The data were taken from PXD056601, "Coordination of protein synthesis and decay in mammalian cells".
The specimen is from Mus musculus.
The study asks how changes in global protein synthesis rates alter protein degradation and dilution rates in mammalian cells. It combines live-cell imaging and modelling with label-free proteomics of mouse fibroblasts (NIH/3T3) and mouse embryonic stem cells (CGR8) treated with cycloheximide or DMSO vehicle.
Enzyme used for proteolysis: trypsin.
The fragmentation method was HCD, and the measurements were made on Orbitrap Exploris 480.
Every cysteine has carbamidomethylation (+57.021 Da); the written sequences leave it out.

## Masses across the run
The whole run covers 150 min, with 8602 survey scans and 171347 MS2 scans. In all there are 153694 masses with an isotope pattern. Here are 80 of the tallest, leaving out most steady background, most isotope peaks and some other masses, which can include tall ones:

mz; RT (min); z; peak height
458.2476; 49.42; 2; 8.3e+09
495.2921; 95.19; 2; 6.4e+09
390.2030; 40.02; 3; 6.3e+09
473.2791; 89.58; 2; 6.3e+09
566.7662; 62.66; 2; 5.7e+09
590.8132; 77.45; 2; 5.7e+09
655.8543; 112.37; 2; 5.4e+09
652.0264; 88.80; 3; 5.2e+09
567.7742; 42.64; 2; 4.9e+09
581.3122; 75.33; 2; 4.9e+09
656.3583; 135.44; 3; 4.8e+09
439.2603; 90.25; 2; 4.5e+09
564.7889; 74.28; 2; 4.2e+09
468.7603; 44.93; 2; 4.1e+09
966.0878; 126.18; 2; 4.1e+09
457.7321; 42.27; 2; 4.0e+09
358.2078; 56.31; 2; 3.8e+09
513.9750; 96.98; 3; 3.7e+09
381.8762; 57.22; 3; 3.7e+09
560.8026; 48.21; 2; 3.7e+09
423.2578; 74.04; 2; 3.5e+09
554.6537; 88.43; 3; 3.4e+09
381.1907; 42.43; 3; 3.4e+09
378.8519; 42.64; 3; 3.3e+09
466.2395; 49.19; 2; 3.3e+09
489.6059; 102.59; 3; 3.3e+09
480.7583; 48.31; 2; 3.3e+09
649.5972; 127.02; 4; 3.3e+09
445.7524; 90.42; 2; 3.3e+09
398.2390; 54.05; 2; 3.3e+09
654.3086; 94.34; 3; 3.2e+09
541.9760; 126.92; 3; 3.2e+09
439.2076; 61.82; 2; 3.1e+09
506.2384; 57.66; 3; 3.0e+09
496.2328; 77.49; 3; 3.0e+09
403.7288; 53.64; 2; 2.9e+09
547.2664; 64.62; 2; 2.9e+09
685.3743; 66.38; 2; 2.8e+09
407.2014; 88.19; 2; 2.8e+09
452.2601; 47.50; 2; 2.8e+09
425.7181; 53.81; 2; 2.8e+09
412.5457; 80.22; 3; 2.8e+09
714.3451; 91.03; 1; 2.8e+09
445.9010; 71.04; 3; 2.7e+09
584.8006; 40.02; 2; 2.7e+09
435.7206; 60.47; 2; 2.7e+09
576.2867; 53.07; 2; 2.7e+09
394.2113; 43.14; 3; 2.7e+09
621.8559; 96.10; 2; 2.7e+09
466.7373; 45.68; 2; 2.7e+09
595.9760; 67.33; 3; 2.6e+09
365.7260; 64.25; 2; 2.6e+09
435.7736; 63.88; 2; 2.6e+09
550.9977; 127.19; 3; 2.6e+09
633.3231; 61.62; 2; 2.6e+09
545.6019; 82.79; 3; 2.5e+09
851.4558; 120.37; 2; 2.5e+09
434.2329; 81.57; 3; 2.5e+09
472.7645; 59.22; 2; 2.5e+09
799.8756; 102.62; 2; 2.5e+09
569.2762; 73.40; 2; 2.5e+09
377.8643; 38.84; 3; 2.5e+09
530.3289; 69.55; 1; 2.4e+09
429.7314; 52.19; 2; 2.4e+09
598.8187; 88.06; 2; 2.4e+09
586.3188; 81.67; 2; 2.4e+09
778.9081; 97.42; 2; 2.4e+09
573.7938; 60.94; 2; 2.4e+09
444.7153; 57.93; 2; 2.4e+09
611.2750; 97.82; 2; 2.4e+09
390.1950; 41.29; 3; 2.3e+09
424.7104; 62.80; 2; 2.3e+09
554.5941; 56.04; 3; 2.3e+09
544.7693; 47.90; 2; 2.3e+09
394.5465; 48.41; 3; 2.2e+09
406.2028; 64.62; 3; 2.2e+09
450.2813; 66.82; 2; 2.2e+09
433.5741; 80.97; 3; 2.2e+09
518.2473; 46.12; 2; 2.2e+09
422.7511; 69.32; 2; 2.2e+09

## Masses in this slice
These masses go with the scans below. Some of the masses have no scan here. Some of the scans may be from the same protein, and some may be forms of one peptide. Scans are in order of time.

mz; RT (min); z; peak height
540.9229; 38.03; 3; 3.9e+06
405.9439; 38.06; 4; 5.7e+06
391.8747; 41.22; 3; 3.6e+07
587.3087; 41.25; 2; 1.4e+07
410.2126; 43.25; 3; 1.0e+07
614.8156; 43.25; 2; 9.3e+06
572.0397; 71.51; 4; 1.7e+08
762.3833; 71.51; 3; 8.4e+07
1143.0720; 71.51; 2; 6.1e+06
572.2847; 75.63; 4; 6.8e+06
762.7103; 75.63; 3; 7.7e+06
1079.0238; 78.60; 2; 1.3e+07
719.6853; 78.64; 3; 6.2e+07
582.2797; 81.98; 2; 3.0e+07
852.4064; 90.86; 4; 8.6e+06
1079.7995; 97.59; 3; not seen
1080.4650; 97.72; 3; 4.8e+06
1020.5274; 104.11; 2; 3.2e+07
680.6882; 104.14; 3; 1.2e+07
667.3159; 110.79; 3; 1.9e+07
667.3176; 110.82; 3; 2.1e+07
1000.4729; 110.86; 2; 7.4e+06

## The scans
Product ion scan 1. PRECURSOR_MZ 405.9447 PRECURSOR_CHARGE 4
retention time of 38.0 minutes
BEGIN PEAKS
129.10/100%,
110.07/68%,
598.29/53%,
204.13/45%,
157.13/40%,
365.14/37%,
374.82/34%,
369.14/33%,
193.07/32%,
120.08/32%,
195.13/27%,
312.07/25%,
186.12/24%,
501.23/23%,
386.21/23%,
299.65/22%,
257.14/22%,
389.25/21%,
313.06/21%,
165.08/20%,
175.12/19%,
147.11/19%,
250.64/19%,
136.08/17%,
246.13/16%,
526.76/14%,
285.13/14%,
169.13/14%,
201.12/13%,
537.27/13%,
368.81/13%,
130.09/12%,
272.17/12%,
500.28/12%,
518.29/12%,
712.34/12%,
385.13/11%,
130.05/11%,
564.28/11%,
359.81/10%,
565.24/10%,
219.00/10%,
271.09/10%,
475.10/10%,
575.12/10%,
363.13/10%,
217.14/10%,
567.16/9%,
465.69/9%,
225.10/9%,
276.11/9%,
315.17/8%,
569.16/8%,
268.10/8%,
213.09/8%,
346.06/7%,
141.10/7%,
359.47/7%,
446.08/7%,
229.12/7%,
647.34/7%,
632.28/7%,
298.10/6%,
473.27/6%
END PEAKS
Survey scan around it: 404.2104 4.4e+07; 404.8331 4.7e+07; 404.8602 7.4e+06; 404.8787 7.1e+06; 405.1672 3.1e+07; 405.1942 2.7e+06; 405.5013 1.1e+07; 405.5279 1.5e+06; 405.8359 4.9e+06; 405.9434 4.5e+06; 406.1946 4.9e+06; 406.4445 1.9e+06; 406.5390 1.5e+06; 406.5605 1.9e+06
Top candidate: ALSCHPDKNPDNPR - 99%
Annotated peaks:
mz,ion
110.07,imm. H
157.13,a2+
175.12,y1+
272.17,y2+
299.65,y5++
385.13,int(SCH)
386.21,y3+
526.76,y9++
598.29,y5+
712.34,y6+

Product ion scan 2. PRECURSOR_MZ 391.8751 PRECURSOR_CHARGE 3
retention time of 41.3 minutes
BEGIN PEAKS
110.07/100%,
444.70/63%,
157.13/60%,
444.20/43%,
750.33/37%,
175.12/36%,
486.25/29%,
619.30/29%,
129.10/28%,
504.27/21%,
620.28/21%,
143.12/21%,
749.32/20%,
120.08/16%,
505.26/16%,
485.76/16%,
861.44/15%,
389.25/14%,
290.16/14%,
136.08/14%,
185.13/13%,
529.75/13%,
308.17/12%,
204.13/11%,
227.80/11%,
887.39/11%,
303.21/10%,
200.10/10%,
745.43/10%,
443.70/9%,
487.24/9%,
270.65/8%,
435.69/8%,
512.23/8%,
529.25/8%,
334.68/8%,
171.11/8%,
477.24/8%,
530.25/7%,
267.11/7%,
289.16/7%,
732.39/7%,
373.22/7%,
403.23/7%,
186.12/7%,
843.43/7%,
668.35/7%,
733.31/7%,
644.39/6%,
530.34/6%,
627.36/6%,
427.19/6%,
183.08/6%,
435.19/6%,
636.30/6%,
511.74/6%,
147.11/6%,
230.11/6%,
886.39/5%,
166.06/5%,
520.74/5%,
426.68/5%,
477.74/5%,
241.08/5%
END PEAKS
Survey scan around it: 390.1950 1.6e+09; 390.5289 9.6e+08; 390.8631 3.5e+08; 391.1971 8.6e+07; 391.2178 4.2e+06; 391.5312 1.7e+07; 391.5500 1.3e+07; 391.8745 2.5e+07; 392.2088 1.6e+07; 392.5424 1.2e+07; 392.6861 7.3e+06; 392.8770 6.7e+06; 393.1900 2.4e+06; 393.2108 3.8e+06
Top candidate: LAQELDDGKGK - 99%
Annotated peaks:
mz,ion
129.10,y1-H2O+
147.11,y1+
157.13,a2+
185.13,b2+
186.12,y2-H2O+
204.13,y2+
389.25,y4+
486.25,y9-H2O++
505.26,b10-H2O++
619.30,y6+
732.39,y7+
843.43,y8-H2O+
861.44,y8+

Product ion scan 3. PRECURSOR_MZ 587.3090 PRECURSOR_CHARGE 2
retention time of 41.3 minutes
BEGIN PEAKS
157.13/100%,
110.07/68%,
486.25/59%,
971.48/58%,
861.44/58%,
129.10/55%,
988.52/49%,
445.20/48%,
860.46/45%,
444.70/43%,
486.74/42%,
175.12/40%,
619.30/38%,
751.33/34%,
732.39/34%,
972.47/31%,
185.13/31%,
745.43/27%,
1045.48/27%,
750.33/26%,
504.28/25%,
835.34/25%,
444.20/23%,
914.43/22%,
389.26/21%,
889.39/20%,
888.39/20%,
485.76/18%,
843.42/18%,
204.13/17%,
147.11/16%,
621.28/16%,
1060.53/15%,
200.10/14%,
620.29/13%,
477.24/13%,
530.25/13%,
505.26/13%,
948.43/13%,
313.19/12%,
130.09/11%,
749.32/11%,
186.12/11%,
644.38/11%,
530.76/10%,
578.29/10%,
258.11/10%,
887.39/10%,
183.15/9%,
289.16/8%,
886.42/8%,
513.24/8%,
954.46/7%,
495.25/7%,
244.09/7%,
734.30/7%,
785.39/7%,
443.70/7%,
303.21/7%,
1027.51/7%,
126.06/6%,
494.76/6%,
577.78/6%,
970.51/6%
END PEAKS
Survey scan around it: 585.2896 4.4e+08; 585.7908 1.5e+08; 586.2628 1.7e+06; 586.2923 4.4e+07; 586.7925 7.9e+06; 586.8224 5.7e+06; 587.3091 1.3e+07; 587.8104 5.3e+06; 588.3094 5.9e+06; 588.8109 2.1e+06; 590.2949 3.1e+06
The same neutral mass as scan 2, at another charge and at about the same time. The peaks in common include that scan's b2+, y1+, y2+, y4+, y6+, y7+ and y8+.
Top candidate: LAQELDDGKGK - 99%
Annotated peaks:
mz,ion
129.10,y1-H2O+
130.09,y1-NH3+
147.11,y1+
157.13,a2+
185.13,b2+
186.12,y2-H2O+
200.10,int(AQ)
204.13,y2+
258.11,int(QE)
313.19,b3+
389.26,y4+
477.24,b9-NH3++
486.25,y9-H2O++
486.74,y9-NH3++
495.25,y9++
504.28,y5+
505.26,b10-H2O++
530.76,y10++
619.30,y6+
732.39,y7+
843.42,y8-H2O+
861.44,y8+
971.48,y9-H2O+
972.47,y9-NH3+
1027.51,b10+
1060.53,y10+
Probably mixed in: KPITDDDVDR [z=2] - y1+ 175.12, y6+ 734.30, y7+ 835.34, y8+ 948.43, y9+ 1045.48

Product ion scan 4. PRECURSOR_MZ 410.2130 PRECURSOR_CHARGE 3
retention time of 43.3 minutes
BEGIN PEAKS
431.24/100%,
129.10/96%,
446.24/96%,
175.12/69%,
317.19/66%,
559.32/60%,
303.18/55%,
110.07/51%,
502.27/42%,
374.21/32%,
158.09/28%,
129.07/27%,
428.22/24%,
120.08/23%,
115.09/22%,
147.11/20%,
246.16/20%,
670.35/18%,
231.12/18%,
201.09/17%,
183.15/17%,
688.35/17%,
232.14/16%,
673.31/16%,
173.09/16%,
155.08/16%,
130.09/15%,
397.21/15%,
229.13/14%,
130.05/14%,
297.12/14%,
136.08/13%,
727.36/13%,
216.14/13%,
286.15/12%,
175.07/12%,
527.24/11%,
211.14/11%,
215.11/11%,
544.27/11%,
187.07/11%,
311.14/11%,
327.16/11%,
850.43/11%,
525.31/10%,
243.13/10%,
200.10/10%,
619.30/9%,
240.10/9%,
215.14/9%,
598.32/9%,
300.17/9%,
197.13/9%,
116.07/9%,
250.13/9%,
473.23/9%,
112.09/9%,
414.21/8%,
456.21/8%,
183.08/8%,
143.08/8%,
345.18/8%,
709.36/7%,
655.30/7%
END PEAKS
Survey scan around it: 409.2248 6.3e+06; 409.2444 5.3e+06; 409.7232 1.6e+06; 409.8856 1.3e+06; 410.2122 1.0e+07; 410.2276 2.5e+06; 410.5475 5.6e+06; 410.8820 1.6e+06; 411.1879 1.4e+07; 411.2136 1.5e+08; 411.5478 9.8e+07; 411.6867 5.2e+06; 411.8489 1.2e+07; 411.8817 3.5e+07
Top candidate: DSKPLGEAGAAGR - 99%
Annotated peaks:
mz,ion
112.09,imm. R-NH3
158.09,y1-NH3+
175.07,a2+
175.12,y1+
200.10,int(AGA)
215.11,y2-NH3+
232.14,y2+
286.15,y3-NH3+
303.18,y3+
374.21,y4+
397.21,int(PLGE)
414.21,y5-NH3+
431.24,y5+
502.27,y6+
598.32,b6+
709.36,b7-H2O+
727.36,b7+

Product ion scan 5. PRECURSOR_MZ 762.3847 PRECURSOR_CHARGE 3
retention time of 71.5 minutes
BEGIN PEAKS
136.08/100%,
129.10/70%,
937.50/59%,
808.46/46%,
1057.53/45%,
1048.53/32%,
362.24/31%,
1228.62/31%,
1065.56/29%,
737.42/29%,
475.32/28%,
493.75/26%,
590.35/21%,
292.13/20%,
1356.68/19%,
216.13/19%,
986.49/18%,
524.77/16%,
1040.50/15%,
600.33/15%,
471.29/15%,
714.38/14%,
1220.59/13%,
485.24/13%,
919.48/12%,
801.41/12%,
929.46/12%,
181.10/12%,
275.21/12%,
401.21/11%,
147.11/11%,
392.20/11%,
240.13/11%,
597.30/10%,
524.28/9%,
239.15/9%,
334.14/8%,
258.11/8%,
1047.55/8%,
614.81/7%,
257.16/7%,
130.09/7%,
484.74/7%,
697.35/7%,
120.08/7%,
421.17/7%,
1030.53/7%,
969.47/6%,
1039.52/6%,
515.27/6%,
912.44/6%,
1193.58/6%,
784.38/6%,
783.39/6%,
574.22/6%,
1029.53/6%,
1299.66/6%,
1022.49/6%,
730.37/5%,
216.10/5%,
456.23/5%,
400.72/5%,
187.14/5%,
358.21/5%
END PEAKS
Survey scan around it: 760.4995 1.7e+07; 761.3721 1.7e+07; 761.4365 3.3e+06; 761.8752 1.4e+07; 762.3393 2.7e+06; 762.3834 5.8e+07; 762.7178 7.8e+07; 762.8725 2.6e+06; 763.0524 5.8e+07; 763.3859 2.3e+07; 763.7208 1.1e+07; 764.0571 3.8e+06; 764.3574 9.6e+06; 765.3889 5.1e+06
Top candidate: KQTIENSQGAYQEAFDISKK - 99%
Annotated peaks:
mz,ion
120.08,b2-H2O++
129.10,y1-H2O+
130.09,y1-NH3+
136.08,imm. Y
147.11,y1+
216.10,int(SQ)
216.13,int(SK)
239.15,b2-H2O+
240.13,b2-NH3+
257.16,b2+
258.11,int(QE)
275.21,y2+
292.13,int(YQ)
334.14,int(AFD)
358.21,b3+
362.24,y3+
392.20,b7-H2O++
401.21,b7++
421.17,int(YQE)
456.23,b8-H2O++
471.29,b4+
475.32,y4+
484.74,b9-H2O++
485.24,b9-NH3++
493.75,b9++
524.28,y9-H2O++
524.77,y9-NH3++
590.35,y5+
600.33,b5+
614.81,y10++
697.35,b6-NH3+
714.38,b6+
737.42,y6+
783.39,b7-H2O+
784.38,b7-NH3+
801.41,b7+
808.46,y7+
912.44,b8-NH3+
919.48,y8-H2O+
929.46,b8+
937.50,y8+
969.47,b9-NH3+
986.49,b9+
1029.53,a10+
1030.53,a10+ 13C
1039.52,b10-H2O+
1040.50,b10-NH3+
1047.55,y9-H2O+
1048.53,y9-NH3+
1057.53,b10+
1065.56,y9+
1220.59,b11+
1228.62,y10+
1299.66,y11+
1356.68,y12+

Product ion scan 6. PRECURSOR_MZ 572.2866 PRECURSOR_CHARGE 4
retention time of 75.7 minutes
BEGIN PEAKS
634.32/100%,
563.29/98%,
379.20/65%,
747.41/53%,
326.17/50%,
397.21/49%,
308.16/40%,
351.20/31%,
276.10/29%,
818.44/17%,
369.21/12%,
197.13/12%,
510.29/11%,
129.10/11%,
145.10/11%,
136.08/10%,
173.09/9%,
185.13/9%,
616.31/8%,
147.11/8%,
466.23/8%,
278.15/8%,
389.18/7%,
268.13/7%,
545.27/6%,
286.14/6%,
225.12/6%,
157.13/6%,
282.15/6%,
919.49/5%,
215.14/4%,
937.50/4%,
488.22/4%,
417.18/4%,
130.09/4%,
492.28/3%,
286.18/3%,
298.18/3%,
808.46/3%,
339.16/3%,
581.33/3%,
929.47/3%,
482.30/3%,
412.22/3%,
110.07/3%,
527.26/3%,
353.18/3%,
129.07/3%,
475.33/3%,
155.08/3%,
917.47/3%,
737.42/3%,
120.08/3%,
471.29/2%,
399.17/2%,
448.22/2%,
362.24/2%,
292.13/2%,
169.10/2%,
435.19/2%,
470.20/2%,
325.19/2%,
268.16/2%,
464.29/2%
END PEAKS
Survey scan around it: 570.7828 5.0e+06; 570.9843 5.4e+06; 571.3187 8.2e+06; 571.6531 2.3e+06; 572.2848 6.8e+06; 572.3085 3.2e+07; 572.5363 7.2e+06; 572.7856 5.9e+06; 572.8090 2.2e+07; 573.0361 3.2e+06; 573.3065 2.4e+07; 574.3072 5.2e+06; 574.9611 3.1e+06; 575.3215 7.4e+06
Top candidate: KQTIENSQGAYQ[Deamidated]EAFDISKK - 35%; alternatively KQTIEN[Deamidated]SQGAYQEAFDISKK - 20%; alternatively KQTIENSQ[Deamidated]GAYQEAFDISKK - 15%; alternatively KQTIENSQGAYQEAFDISKK isolated at M+1 - 10%; alternatively other - 20%
Annotated peaks, taking the likeliest candidate:
mz,ion
120.08,b2-H2O++
129.10,y1-H2O+
130.09,y1-NH3+
136.08,imm. Y
147.11,y1+
362.24,y3+
369.21,y6++
471.29,b4+
475.33,y4+
737.42,y6+
808.46,y7+
919.49,y8-H2O+
929.47,b8+
937.50,y8+

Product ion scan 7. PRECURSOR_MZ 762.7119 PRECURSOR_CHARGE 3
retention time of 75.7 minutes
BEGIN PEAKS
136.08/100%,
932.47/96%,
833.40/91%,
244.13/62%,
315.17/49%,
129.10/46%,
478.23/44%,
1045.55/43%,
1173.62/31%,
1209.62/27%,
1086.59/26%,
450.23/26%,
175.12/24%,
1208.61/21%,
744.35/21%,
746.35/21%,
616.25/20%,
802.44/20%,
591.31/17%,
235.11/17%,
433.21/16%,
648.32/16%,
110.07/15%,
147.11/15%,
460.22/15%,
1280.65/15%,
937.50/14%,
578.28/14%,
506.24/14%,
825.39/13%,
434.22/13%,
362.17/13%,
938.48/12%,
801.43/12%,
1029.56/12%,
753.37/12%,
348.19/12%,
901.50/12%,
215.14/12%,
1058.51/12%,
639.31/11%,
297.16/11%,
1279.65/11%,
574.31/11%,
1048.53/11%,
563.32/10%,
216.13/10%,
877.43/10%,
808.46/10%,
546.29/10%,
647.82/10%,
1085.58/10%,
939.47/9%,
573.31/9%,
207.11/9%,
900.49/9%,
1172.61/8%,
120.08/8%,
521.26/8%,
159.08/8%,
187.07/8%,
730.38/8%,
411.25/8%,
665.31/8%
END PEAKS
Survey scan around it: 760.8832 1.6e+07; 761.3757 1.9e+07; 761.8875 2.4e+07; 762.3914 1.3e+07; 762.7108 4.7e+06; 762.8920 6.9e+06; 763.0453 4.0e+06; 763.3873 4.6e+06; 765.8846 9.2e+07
Top candidate: KQ[Deamidated]TIENSQGAYQEAFDISKK - 25%; alternatively KQTIEN[Deamidated]SQGAYQEAFDISKK - 15%; alternatively KQTIENSQ[Deamidated]GAYQEAFDISKK - 15%; alternatively other - 45%
Same sequence; the site is what is uncertain.
Annotated peaks, taking the likeliest candidate:
mz,ion
120.08,imm. F
129.10,y1-H2O+
136.08,imm. Y
147.11,y1+
808.46,y7+
937.50,y8+
1048.53,y9-NH3+
1058.51,b10+

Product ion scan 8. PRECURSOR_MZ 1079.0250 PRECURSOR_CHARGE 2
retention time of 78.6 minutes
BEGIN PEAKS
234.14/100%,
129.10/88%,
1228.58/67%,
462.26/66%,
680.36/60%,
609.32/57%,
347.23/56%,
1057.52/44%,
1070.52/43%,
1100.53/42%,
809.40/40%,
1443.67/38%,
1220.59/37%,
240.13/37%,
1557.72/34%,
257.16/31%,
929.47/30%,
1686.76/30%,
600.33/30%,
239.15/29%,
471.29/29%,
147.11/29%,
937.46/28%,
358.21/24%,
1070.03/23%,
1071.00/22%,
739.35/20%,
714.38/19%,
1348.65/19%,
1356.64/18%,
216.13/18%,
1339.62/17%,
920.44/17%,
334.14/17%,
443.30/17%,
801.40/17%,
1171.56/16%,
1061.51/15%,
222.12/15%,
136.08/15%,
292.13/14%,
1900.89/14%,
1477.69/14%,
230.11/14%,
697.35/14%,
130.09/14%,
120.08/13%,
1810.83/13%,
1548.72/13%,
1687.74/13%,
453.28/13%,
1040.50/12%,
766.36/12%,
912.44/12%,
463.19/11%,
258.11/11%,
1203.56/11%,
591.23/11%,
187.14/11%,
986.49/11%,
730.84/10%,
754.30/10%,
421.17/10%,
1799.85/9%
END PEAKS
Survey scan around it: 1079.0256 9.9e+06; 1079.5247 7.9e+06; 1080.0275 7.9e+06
Relative to scan 5, this peptide measures about 128.10 Da lighter. Recurring here: scan 5's b5+, b6+, b7+, b8+, b9+, b10+, b11+ and y1+. Moved by the same mass: that scan's y3+ to 234.14 (y2+ here), y4+ to 347.23 (y3+ here), y5+ to 462.26 (y4+ here), y6+ to 609.32 (y5+ here), y7+ to 680.36 (y6+ here).
Top candidate: KQTIENSQGAYQEAFDISK - 99%
Annotated peaks:
mz,ion
120.08,imm. F
129.10,y1-H2O+
130.09,y1-NH3+
136.08,imm. Y
147.11,y1+
216.13,y2-H2O+
230.11,int(QT)
234.14,y2+
239.15,b2-H2O+
240.13,b2-NH3+
257.16,b2+
258.11,int(QE)
292.13,int(YQ)
334.14,int(AFD)
347.23,y3+
358.21,b3+
421.17,int(YQE)
443.30,a4+
453.28,b4-H2O+
462.26,y4+
471.29,b4+
600.33,b5+
609.32,y5+
680.36,y6+
697.35,b6-NH3+
714.38,b6+
730.84,b13-NH3++
739.35,b13++
766.36,b14-NH3++
801.40,b7+
809.40,y7+
912.44,b8-NH3+
920.44,y8-NH3+
929.47,b8+
937.46,y8+
986.49,b9+
1040.50,b10-NH3+
1057.52,b10+
1070.52,precursor-NH3++
1100.53,y9+
1171.56,y10+
1203.56,b11-NH3+
1220.59,b11+
1228.58,y11+
1339.62,y12-NH3+
1348.65,b12+
1356.64,y12+
1443.67,y13+
1477.69,b13+
1548.72,b14+
1557.72,y14+
1686.76,y15+
1799.85,y16+
1810.83,b16+
1900.89,y17+

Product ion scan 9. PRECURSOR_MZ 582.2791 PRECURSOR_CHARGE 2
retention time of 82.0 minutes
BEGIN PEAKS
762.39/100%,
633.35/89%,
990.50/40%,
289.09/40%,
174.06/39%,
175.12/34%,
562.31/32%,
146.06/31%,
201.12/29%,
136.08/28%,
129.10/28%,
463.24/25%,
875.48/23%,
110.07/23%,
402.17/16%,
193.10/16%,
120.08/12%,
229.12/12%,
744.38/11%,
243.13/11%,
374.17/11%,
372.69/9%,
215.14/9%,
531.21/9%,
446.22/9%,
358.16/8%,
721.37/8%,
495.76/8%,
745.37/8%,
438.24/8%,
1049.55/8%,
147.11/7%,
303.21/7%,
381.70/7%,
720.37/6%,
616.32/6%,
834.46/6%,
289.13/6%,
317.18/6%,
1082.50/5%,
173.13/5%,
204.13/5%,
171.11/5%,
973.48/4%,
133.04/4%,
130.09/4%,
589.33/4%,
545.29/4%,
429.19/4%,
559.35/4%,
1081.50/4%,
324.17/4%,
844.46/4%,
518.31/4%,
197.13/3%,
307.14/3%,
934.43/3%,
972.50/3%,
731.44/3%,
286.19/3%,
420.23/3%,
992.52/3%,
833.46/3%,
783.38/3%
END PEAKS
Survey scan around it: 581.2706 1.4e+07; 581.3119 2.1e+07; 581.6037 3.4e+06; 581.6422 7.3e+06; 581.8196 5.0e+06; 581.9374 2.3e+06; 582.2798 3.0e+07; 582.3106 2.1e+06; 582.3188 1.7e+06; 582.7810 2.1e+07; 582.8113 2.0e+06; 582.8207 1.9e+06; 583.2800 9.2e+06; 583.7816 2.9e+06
Top candidate: [Acetyl]-MDLEAVCKR - 99%
Annotated peaks:
mz,ion
133.04,imm. C(cam)
146.06,a1+
171.11,int(AV)
174.06,b1+
175.12,y1+
201.12,int(DL-CO)
215.14,int(LE-CO)
229.12,int(DL)
243.13,int(LE)
286.19,y2-NH3+
289.09,b2+
289.13,int(CK)
303.21,y2+
317.18,y5++
358.16,int(DLE)
372.69,y6-H2O++
374.17,a3+
381.70,y6++
402.17,b3+
438.24,y7++
446.22,y3-NH3+
463.24,y3+
495.76,y8++
531.21,b4+
545.29,y4-NH3+
562.31,y4+
616.32,y5-NH3+
633.35,y5+
744.38,y6-H2O+
745.37,y6-NH3+
762.39,y6+
875.48,y7+
972.50,y8-H2O+
973.48,y8-NH3+
990.50,y8+

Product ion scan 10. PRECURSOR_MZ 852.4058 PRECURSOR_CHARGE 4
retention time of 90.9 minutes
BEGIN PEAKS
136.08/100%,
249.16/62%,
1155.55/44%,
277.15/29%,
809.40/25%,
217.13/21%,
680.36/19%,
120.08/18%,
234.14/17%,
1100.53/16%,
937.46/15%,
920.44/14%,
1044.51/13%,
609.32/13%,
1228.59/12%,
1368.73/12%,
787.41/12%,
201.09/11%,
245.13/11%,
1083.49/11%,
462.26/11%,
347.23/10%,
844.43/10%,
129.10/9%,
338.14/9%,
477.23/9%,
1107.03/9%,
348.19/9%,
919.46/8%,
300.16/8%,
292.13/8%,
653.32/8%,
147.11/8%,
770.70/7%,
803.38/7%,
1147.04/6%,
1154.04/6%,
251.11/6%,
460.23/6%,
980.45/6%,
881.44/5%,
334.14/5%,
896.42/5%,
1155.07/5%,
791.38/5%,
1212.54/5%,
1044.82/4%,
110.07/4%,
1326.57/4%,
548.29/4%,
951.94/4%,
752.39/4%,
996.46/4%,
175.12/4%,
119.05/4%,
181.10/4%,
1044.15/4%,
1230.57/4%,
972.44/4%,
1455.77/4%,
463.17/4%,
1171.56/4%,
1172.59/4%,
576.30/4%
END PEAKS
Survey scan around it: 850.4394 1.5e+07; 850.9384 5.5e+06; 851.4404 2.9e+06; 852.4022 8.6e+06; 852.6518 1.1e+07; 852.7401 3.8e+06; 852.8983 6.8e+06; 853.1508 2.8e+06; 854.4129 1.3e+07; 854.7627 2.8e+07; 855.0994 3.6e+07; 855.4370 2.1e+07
Against scan 8, the neutral mass is about 1249.56 Da heavier. Recurring here: scan 8's y4+, y5+, y6+, y7+, y8+, y9+, y10+ and y11+.
Top candidate: YLAEVACGDDRKQTIENSQGAYQEAFDISK - 90%
Annotated peaks:
mz,ion
120.08,imm. F
129.10,y1-H2O+
136.08,imm. Y
147.11,y1+
201.09,int(AE)
234.14,y2+
249.16,a2+
277.15,b2+
292.13,int(YQ)
300.16,int(AEV)
334.14,int(AFD)
347.23,y3+
348.19,b3+
460.23,y8-H2O++
462.26,y4+
477.23,b4+
576.30,b5+
609.32,y5+
680.36,y6+
809.40,y7+
919.46,y8-H2O+
920.44,y8-NH3+
937.46,y8+
1044.15,y28+++
1083.49,y9-NH3+
1100.53,y9+
1154.04,b21++
1171.56,y10+
1228.59,y11+

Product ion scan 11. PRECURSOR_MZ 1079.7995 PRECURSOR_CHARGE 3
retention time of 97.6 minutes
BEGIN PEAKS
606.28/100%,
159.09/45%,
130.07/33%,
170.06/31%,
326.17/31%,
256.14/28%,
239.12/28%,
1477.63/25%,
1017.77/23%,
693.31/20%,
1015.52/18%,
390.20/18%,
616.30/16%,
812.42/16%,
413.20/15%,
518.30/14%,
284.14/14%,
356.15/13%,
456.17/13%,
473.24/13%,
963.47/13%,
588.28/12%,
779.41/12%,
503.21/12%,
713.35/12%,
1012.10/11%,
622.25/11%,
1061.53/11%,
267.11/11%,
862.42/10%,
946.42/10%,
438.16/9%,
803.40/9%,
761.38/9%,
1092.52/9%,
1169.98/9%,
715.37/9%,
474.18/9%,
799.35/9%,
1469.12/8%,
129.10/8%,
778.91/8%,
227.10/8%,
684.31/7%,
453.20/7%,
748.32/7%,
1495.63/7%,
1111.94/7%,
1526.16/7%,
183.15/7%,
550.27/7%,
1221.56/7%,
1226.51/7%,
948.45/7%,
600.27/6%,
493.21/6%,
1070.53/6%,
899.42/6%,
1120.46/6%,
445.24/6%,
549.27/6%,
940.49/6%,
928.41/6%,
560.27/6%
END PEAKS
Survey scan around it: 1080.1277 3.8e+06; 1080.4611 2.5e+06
Top candidate: WPPEEFLVQEDEQDNCEETTNEKKDQ - 99%
Annotated peaks:
mz,ion
159.09,imm. W
256.14,a2+
284.14,b2+
356.15,int(PEE)
390.20,y3+
453.20,int(PPEE)
473.24,y8-H2O++
503.21,int(PEEF)
518.30,y4+
600.27,int(PPEEF)
616.30,int(PEEFL)
713.35,int(PPEEFL)
715.37,int(PEEFLV)
748.32,y12++
761.38,y6+
862.42,y7+
899.42,b7+
963.47,y8+
1017.77,y25+++
1092.52,y9+
1111.94,y18-NH3++
1120.46,y18++
1169.98,y19++
1221.56,y10+
1226.51,y20++
1469.12,y24-NH3++
1477.63,y24++
1495.63,y12+
1526.16,y25++

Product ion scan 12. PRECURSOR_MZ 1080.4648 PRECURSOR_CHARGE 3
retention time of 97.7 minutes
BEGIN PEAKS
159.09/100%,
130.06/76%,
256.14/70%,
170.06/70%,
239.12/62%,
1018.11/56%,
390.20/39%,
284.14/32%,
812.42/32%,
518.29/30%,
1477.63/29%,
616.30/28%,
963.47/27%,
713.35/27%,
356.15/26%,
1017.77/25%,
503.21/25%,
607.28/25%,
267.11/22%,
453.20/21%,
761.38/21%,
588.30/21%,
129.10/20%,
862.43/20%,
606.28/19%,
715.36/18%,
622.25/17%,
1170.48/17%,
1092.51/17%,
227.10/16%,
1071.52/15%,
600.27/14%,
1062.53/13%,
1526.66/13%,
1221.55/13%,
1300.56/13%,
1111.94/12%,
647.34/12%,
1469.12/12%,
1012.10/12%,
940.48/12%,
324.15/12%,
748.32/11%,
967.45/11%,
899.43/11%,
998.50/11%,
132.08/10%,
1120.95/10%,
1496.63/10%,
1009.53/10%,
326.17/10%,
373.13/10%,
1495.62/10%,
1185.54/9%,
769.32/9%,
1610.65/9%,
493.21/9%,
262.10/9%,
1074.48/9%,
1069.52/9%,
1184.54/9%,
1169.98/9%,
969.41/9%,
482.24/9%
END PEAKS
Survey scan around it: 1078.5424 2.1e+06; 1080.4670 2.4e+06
Top candidate: WPPEEFLVQEDEQDNCEETTNEKKDQ isolated at M+2 - 95%
Annotated peaks:
mz,ion
159.09,imm. W
256.14,a2+
262.10,y2+
284.14,b2+
324.15,int(PPE)
356.15,int(PEE)
390.20,y3+
453.20,int(PPEE)
482.24,y8++
503.21,int(PEEF)
518.29,y4+
616.30,int(PEEFL)
647.34,y5+
713.35,int(PPEEFL)
715.36,int(PEEFLV)
748.32,y12++
761.38,y6+
862.43,y7+
899.43,b7+
963.47,y8+
998.50,b8+
1017.77,y25+++
1018.11,y25+++ 13C
1092.51,y9+
1111.94,y18-NH3++
1169.98,y19++
1170.48,y19++ 13C
1221.55,y10+
1469.12,y24-NH3++
1477.63,y24++
1495.62,y12+
1496.63,y12+ 13C
1610.65,y13+

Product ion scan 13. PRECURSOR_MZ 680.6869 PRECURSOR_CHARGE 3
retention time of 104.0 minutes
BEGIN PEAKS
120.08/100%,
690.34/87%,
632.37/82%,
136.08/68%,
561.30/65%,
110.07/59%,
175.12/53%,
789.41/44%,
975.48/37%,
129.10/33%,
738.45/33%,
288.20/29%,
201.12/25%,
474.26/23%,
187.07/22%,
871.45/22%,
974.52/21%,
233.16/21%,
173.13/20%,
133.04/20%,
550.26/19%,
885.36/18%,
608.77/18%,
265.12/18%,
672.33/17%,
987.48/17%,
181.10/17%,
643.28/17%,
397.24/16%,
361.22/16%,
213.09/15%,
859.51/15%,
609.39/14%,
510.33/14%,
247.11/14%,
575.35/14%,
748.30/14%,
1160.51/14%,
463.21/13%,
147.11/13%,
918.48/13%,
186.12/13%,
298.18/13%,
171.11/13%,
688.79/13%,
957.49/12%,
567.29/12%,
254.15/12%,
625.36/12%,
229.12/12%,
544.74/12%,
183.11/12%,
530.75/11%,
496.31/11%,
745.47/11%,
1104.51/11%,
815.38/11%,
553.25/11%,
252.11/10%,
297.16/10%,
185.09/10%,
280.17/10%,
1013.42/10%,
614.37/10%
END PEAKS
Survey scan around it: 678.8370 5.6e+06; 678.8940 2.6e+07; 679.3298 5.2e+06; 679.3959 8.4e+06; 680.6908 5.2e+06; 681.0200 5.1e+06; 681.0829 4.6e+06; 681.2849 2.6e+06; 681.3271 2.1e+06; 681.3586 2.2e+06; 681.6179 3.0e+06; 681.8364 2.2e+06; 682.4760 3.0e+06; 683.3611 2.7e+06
Top candidate: LPSIVVEPTEGEVESGELR - 95%
Annotated peaks:
mz,ion
175.12,y1+
280.17,b3-H2O+
288.20,y2+
298.18,b3+
397.24,int(PSIV)
474.26,y4+
496.31,int(PSIVV)
510.33,b5+
561.30,y5+
609.39,b6+
672.33,y6-H2O+
690.34,y6+
738.45,b7+
789.41,y7+
975.48,y9+
1104.51,y10+

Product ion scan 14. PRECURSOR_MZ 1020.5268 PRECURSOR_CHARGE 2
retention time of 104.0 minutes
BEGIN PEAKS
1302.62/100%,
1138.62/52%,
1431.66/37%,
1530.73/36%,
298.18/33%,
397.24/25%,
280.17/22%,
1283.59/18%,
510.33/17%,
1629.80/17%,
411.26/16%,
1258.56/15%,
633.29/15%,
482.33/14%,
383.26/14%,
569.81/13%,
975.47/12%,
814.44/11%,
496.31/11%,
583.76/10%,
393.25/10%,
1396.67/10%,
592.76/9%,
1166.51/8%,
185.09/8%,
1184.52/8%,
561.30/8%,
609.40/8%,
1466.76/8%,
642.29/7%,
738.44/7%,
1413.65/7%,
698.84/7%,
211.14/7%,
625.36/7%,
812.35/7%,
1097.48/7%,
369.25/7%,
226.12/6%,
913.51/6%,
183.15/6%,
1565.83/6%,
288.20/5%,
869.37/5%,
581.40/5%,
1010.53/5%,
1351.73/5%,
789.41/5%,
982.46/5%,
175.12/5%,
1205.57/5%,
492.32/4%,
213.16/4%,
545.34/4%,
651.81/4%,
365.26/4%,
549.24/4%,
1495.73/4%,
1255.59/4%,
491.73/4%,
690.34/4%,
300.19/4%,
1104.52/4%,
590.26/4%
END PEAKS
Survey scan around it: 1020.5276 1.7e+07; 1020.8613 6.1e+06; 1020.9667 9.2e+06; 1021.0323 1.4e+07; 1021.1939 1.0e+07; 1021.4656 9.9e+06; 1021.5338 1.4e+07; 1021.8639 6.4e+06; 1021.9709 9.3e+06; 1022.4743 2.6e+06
Same neutral mass as scan 13, at another charge and at about the same time. Recurring here: scan 13's b7+, y1+, y2+, y5+, y6+, y7+, y9+ and y10+.
Top candidate: LPSIVVEPTEGEVESGELR - 99%
Annotated peaks:
mz,ion
175.12,y1+
183.15,a2+
185.09,int(PS)
211.14,b2+
213.16,int(IV)
280.17,b3-H2O+
288.20,y2+
298.18,b3+
300.19,int(SIV)
383.26,a4+
393.25,b4-H2O+
397.24,int(PSIV)
411.26,b4+
482.33,a5+
492.32,b5-H2O+
496.31,int(PSIVV)
510.33,b5+
561.30,y5+
581.40,a6+
609.40,b6+
625.36,int(PSIVVE)
651.81,y12++
690.34,y6+
738.44,b7+
789.41,y7+
975.47,y9+
1104.52,y10+
1205.57,y11+
1302.62,y12+
1413.65,y13-H2O+
1431.66,y13+
1530.73,y14+
1629.80,y15+
Probably mixed in: DRPQEADGIDSVIVVDNVPQVGPDRLEK [z=3] - y4+ 545.34, b7+ 812.35, y7+ 814.44, b8+ 869.37, y8+ 913.51, b9+ 982.46, b10+ 1097.48, y10+ 1138.62, b11+ 1184.52, b12+ 1283.59, y12+ 1351.73, b13+ 1396.67, y13+ 1466.76, b14+ 1495.73, y14+ 1565.83

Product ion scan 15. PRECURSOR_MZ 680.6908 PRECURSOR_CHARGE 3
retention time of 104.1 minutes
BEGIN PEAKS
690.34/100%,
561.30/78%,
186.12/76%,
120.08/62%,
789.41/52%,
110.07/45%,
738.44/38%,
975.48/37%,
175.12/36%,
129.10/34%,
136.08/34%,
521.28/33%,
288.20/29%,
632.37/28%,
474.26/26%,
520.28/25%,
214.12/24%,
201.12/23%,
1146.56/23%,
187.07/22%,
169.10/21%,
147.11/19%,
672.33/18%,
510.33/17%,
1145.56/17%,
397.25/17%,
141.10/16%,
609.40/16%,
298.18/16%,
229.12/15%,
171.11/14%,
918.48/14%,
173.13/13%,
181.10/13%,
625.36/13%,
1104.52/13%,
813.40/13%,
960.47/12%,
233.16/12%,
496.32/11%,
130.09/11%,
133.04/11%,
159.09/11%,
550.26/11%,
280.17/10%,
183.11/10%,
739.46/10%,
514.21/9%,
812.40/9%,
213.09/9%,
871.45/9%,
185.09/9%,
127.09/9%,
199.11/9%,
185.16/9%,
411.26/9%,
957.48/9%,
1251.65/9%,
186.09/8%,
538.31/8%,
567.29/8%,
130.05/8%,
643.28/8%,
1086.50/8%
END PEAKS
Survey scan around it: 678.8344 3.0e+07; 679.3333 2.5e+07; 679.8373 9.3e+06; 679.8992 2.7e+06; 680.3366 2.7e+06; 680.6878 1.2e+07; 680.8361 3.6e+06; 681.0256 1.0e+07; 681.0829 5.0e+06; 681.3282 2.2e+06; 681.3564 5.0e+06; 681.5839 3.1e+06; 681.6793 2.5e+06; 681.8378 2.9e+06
The same neutral mass as scan 14, in a different charge state and at about the same time. The peaks in common include scan 14's b7+, y1+, y2+, y5+, y6+, y7+, y9+ and y10+.
Top candidate: LPSIVVEPTEGEVESGELR - 98%
Annotated peaks:
mz,ion
175.12,y1+
280.17,b3-H2O+
288.20,y2+
298.18,b3+
397.25,int(PSIV)
411.26,b4+
474.26,y4+
510.33,b5+
514.21,int(PTEGE)
561.30,y5+
609.40,b6+
672.33,y6-H2O+
690.34,y6+
738.44,b7+
789.41,y7+
975.48,y9+
1086.50,y10-H2O+
1104.52,y10+
1251.65,b12+

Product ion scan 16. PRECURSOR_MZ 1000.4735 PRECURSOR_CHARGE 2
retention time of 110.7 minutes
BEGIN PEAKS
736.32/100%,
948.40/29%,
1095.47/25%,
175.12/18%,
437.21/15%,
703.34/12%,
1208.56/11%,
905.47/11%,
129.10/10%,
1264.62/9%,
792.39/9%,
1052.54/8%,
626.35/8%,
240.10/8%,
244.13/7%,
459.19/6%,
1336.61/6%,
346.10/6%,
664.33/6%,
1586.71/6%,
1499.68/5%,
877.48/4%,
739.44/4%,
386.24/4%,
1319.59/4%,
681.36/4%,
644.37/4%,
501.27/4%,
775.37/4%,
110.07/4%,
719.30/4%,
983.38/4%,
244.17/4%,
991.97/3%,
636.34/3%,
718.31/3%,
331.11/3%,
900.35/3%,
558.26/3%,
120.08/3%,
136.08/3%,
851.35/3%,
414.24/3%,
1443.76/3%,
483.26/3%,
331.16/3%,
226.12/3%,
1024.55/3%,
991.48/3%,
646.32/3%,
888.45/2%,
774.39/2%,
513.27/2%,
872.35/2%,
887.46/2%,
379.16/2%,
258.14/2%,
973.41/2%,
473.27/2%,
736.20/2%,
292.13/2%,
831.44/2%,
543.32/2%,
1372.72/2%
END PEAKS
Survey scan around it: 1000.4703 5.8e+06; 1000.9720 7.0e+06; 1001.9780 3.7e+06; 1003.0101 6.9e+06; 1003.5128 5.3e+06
Top candidate: KDGLSYQIFPDPSDFDR - 99%
Annotated peaks:
mz,ion
120.08,imm. F
136.08,imm. Y
175.12,y1+
226.12,b2-H2O+
244.13,b2+
258.14,int(GLS)
292.13,int(YQ)
379.16,int(SYQ)
386.24,a4+
414.24,b4+
437.21,y3+
473.27,a5+
483.26,b5-H2O+
501.27,b5+
636.34,a6+
646.32,b6-H2O+
664.33,b6+
718.31,y6-H2O+
719.30,y6-NH3+
736.32,y6+
775.37,b7-NH3+
792.39,b7+
851.35,y7+
877.48,a8+
887.46,b8-H2O+
888.45,b8-NH3+
905.47,b8+
948.40,y8+
991.97,precursor-NH3++
1024.55,a9+
1052.54,b9+
1095.47,y9+
1208.56,y10+
1264.62,b11+
1319.59,y11-NH3+
1336.61,y11+
1499.68,y12+
1586.71,y13+

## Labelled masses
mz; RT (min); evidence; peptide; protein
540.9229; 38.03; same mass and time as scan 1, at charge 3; ALSCHPDKNPDNPR; Dnajc17
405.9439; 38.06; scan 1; ALSCHPDKNPDNPR; Dnajc17
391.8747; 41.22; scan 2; LAQELDDGKGK; Pgm3
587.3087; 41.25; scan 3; LAQELDDGKGK; Pgm3
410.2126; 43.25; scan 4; DSKPLGEAGAAGR; Mcl1
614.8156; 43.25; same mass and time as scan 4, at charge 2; DSKPLGEAGAAGR; Mcl1
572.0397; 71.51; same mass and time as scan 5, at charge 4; KQTIENSQGAYQEAFDISKK; Ywhaq
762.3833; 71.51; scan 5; KQTIENSQGAYQEAFDISKK; Ywhaq
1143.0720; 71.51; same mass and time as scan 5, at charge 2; KQTIENSQGAYQEAFDISKK; Ywhaq
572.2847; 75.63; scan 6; KQTIENSQGAYQ[Deamidated]EAFDISKK (only a guess); Ywhaq, if the peptide is right
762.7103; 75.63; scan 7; KQ[Deamidated]TIENSQGAYQEAFDISKK (only a guess); Ywhaq, if the peptide is right
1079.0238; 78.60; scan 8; KQTIENSQGAYQEAFDISK; Ywhaq
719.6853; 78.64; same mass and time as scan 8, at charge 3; KQTIENSQGAYQEAFDISK; Ywhaq
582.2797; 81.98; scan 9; [Acetyl]-MDLEAVCKR; Pgm3
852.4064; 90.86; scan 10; YLAEVACGDDRKQTIENSQGAYQEAFDISK; Ywhaq
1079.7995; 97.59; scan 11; WPPEEFLVQEDEQDNCEETTNEKKDQ; Lbh
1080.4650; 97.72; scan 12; WPPEEFLVQEDEQDNCEETTNEKKDQ isolated at M+2; Lbh
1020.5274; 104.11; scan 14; LPSIVVEPTEGEVESGELR; Lbh
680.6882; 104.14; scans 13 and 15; LPSIVVEPTEGEVESGELR; Lbh
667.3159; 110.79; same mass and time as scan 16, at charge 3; KDGLSYQIFPDPSDFDR; Lbh
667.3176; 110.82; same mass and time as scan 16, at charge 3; KDGLSYQIFPDPSDFDR; Lbh
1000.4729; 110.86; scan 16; KDGLSYQIFPDPSDFDR; Lbh

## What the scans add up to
- Scans 2, 3 and 9: 2 peptides of Phosphoacetylglucosamine mutase (Pgm3, Q9CYR6). These scans cover residues 1-9 and 390-400 of its 542 residues.
- Scans 5, 8 and 10: 3 peptides of 14-3-3 protein theta (Ywhaq, P68254). These scans cover residues 128-158 of its 245 residues. Scans 6 and 7 may belong here too.
- Scans 11, 12, 13, 14, 15 and 16: 3 peptides of Protein LBH (Lbh, Q9CX60). These scans cover residues 37-53 and 61-105 of its 105 residues.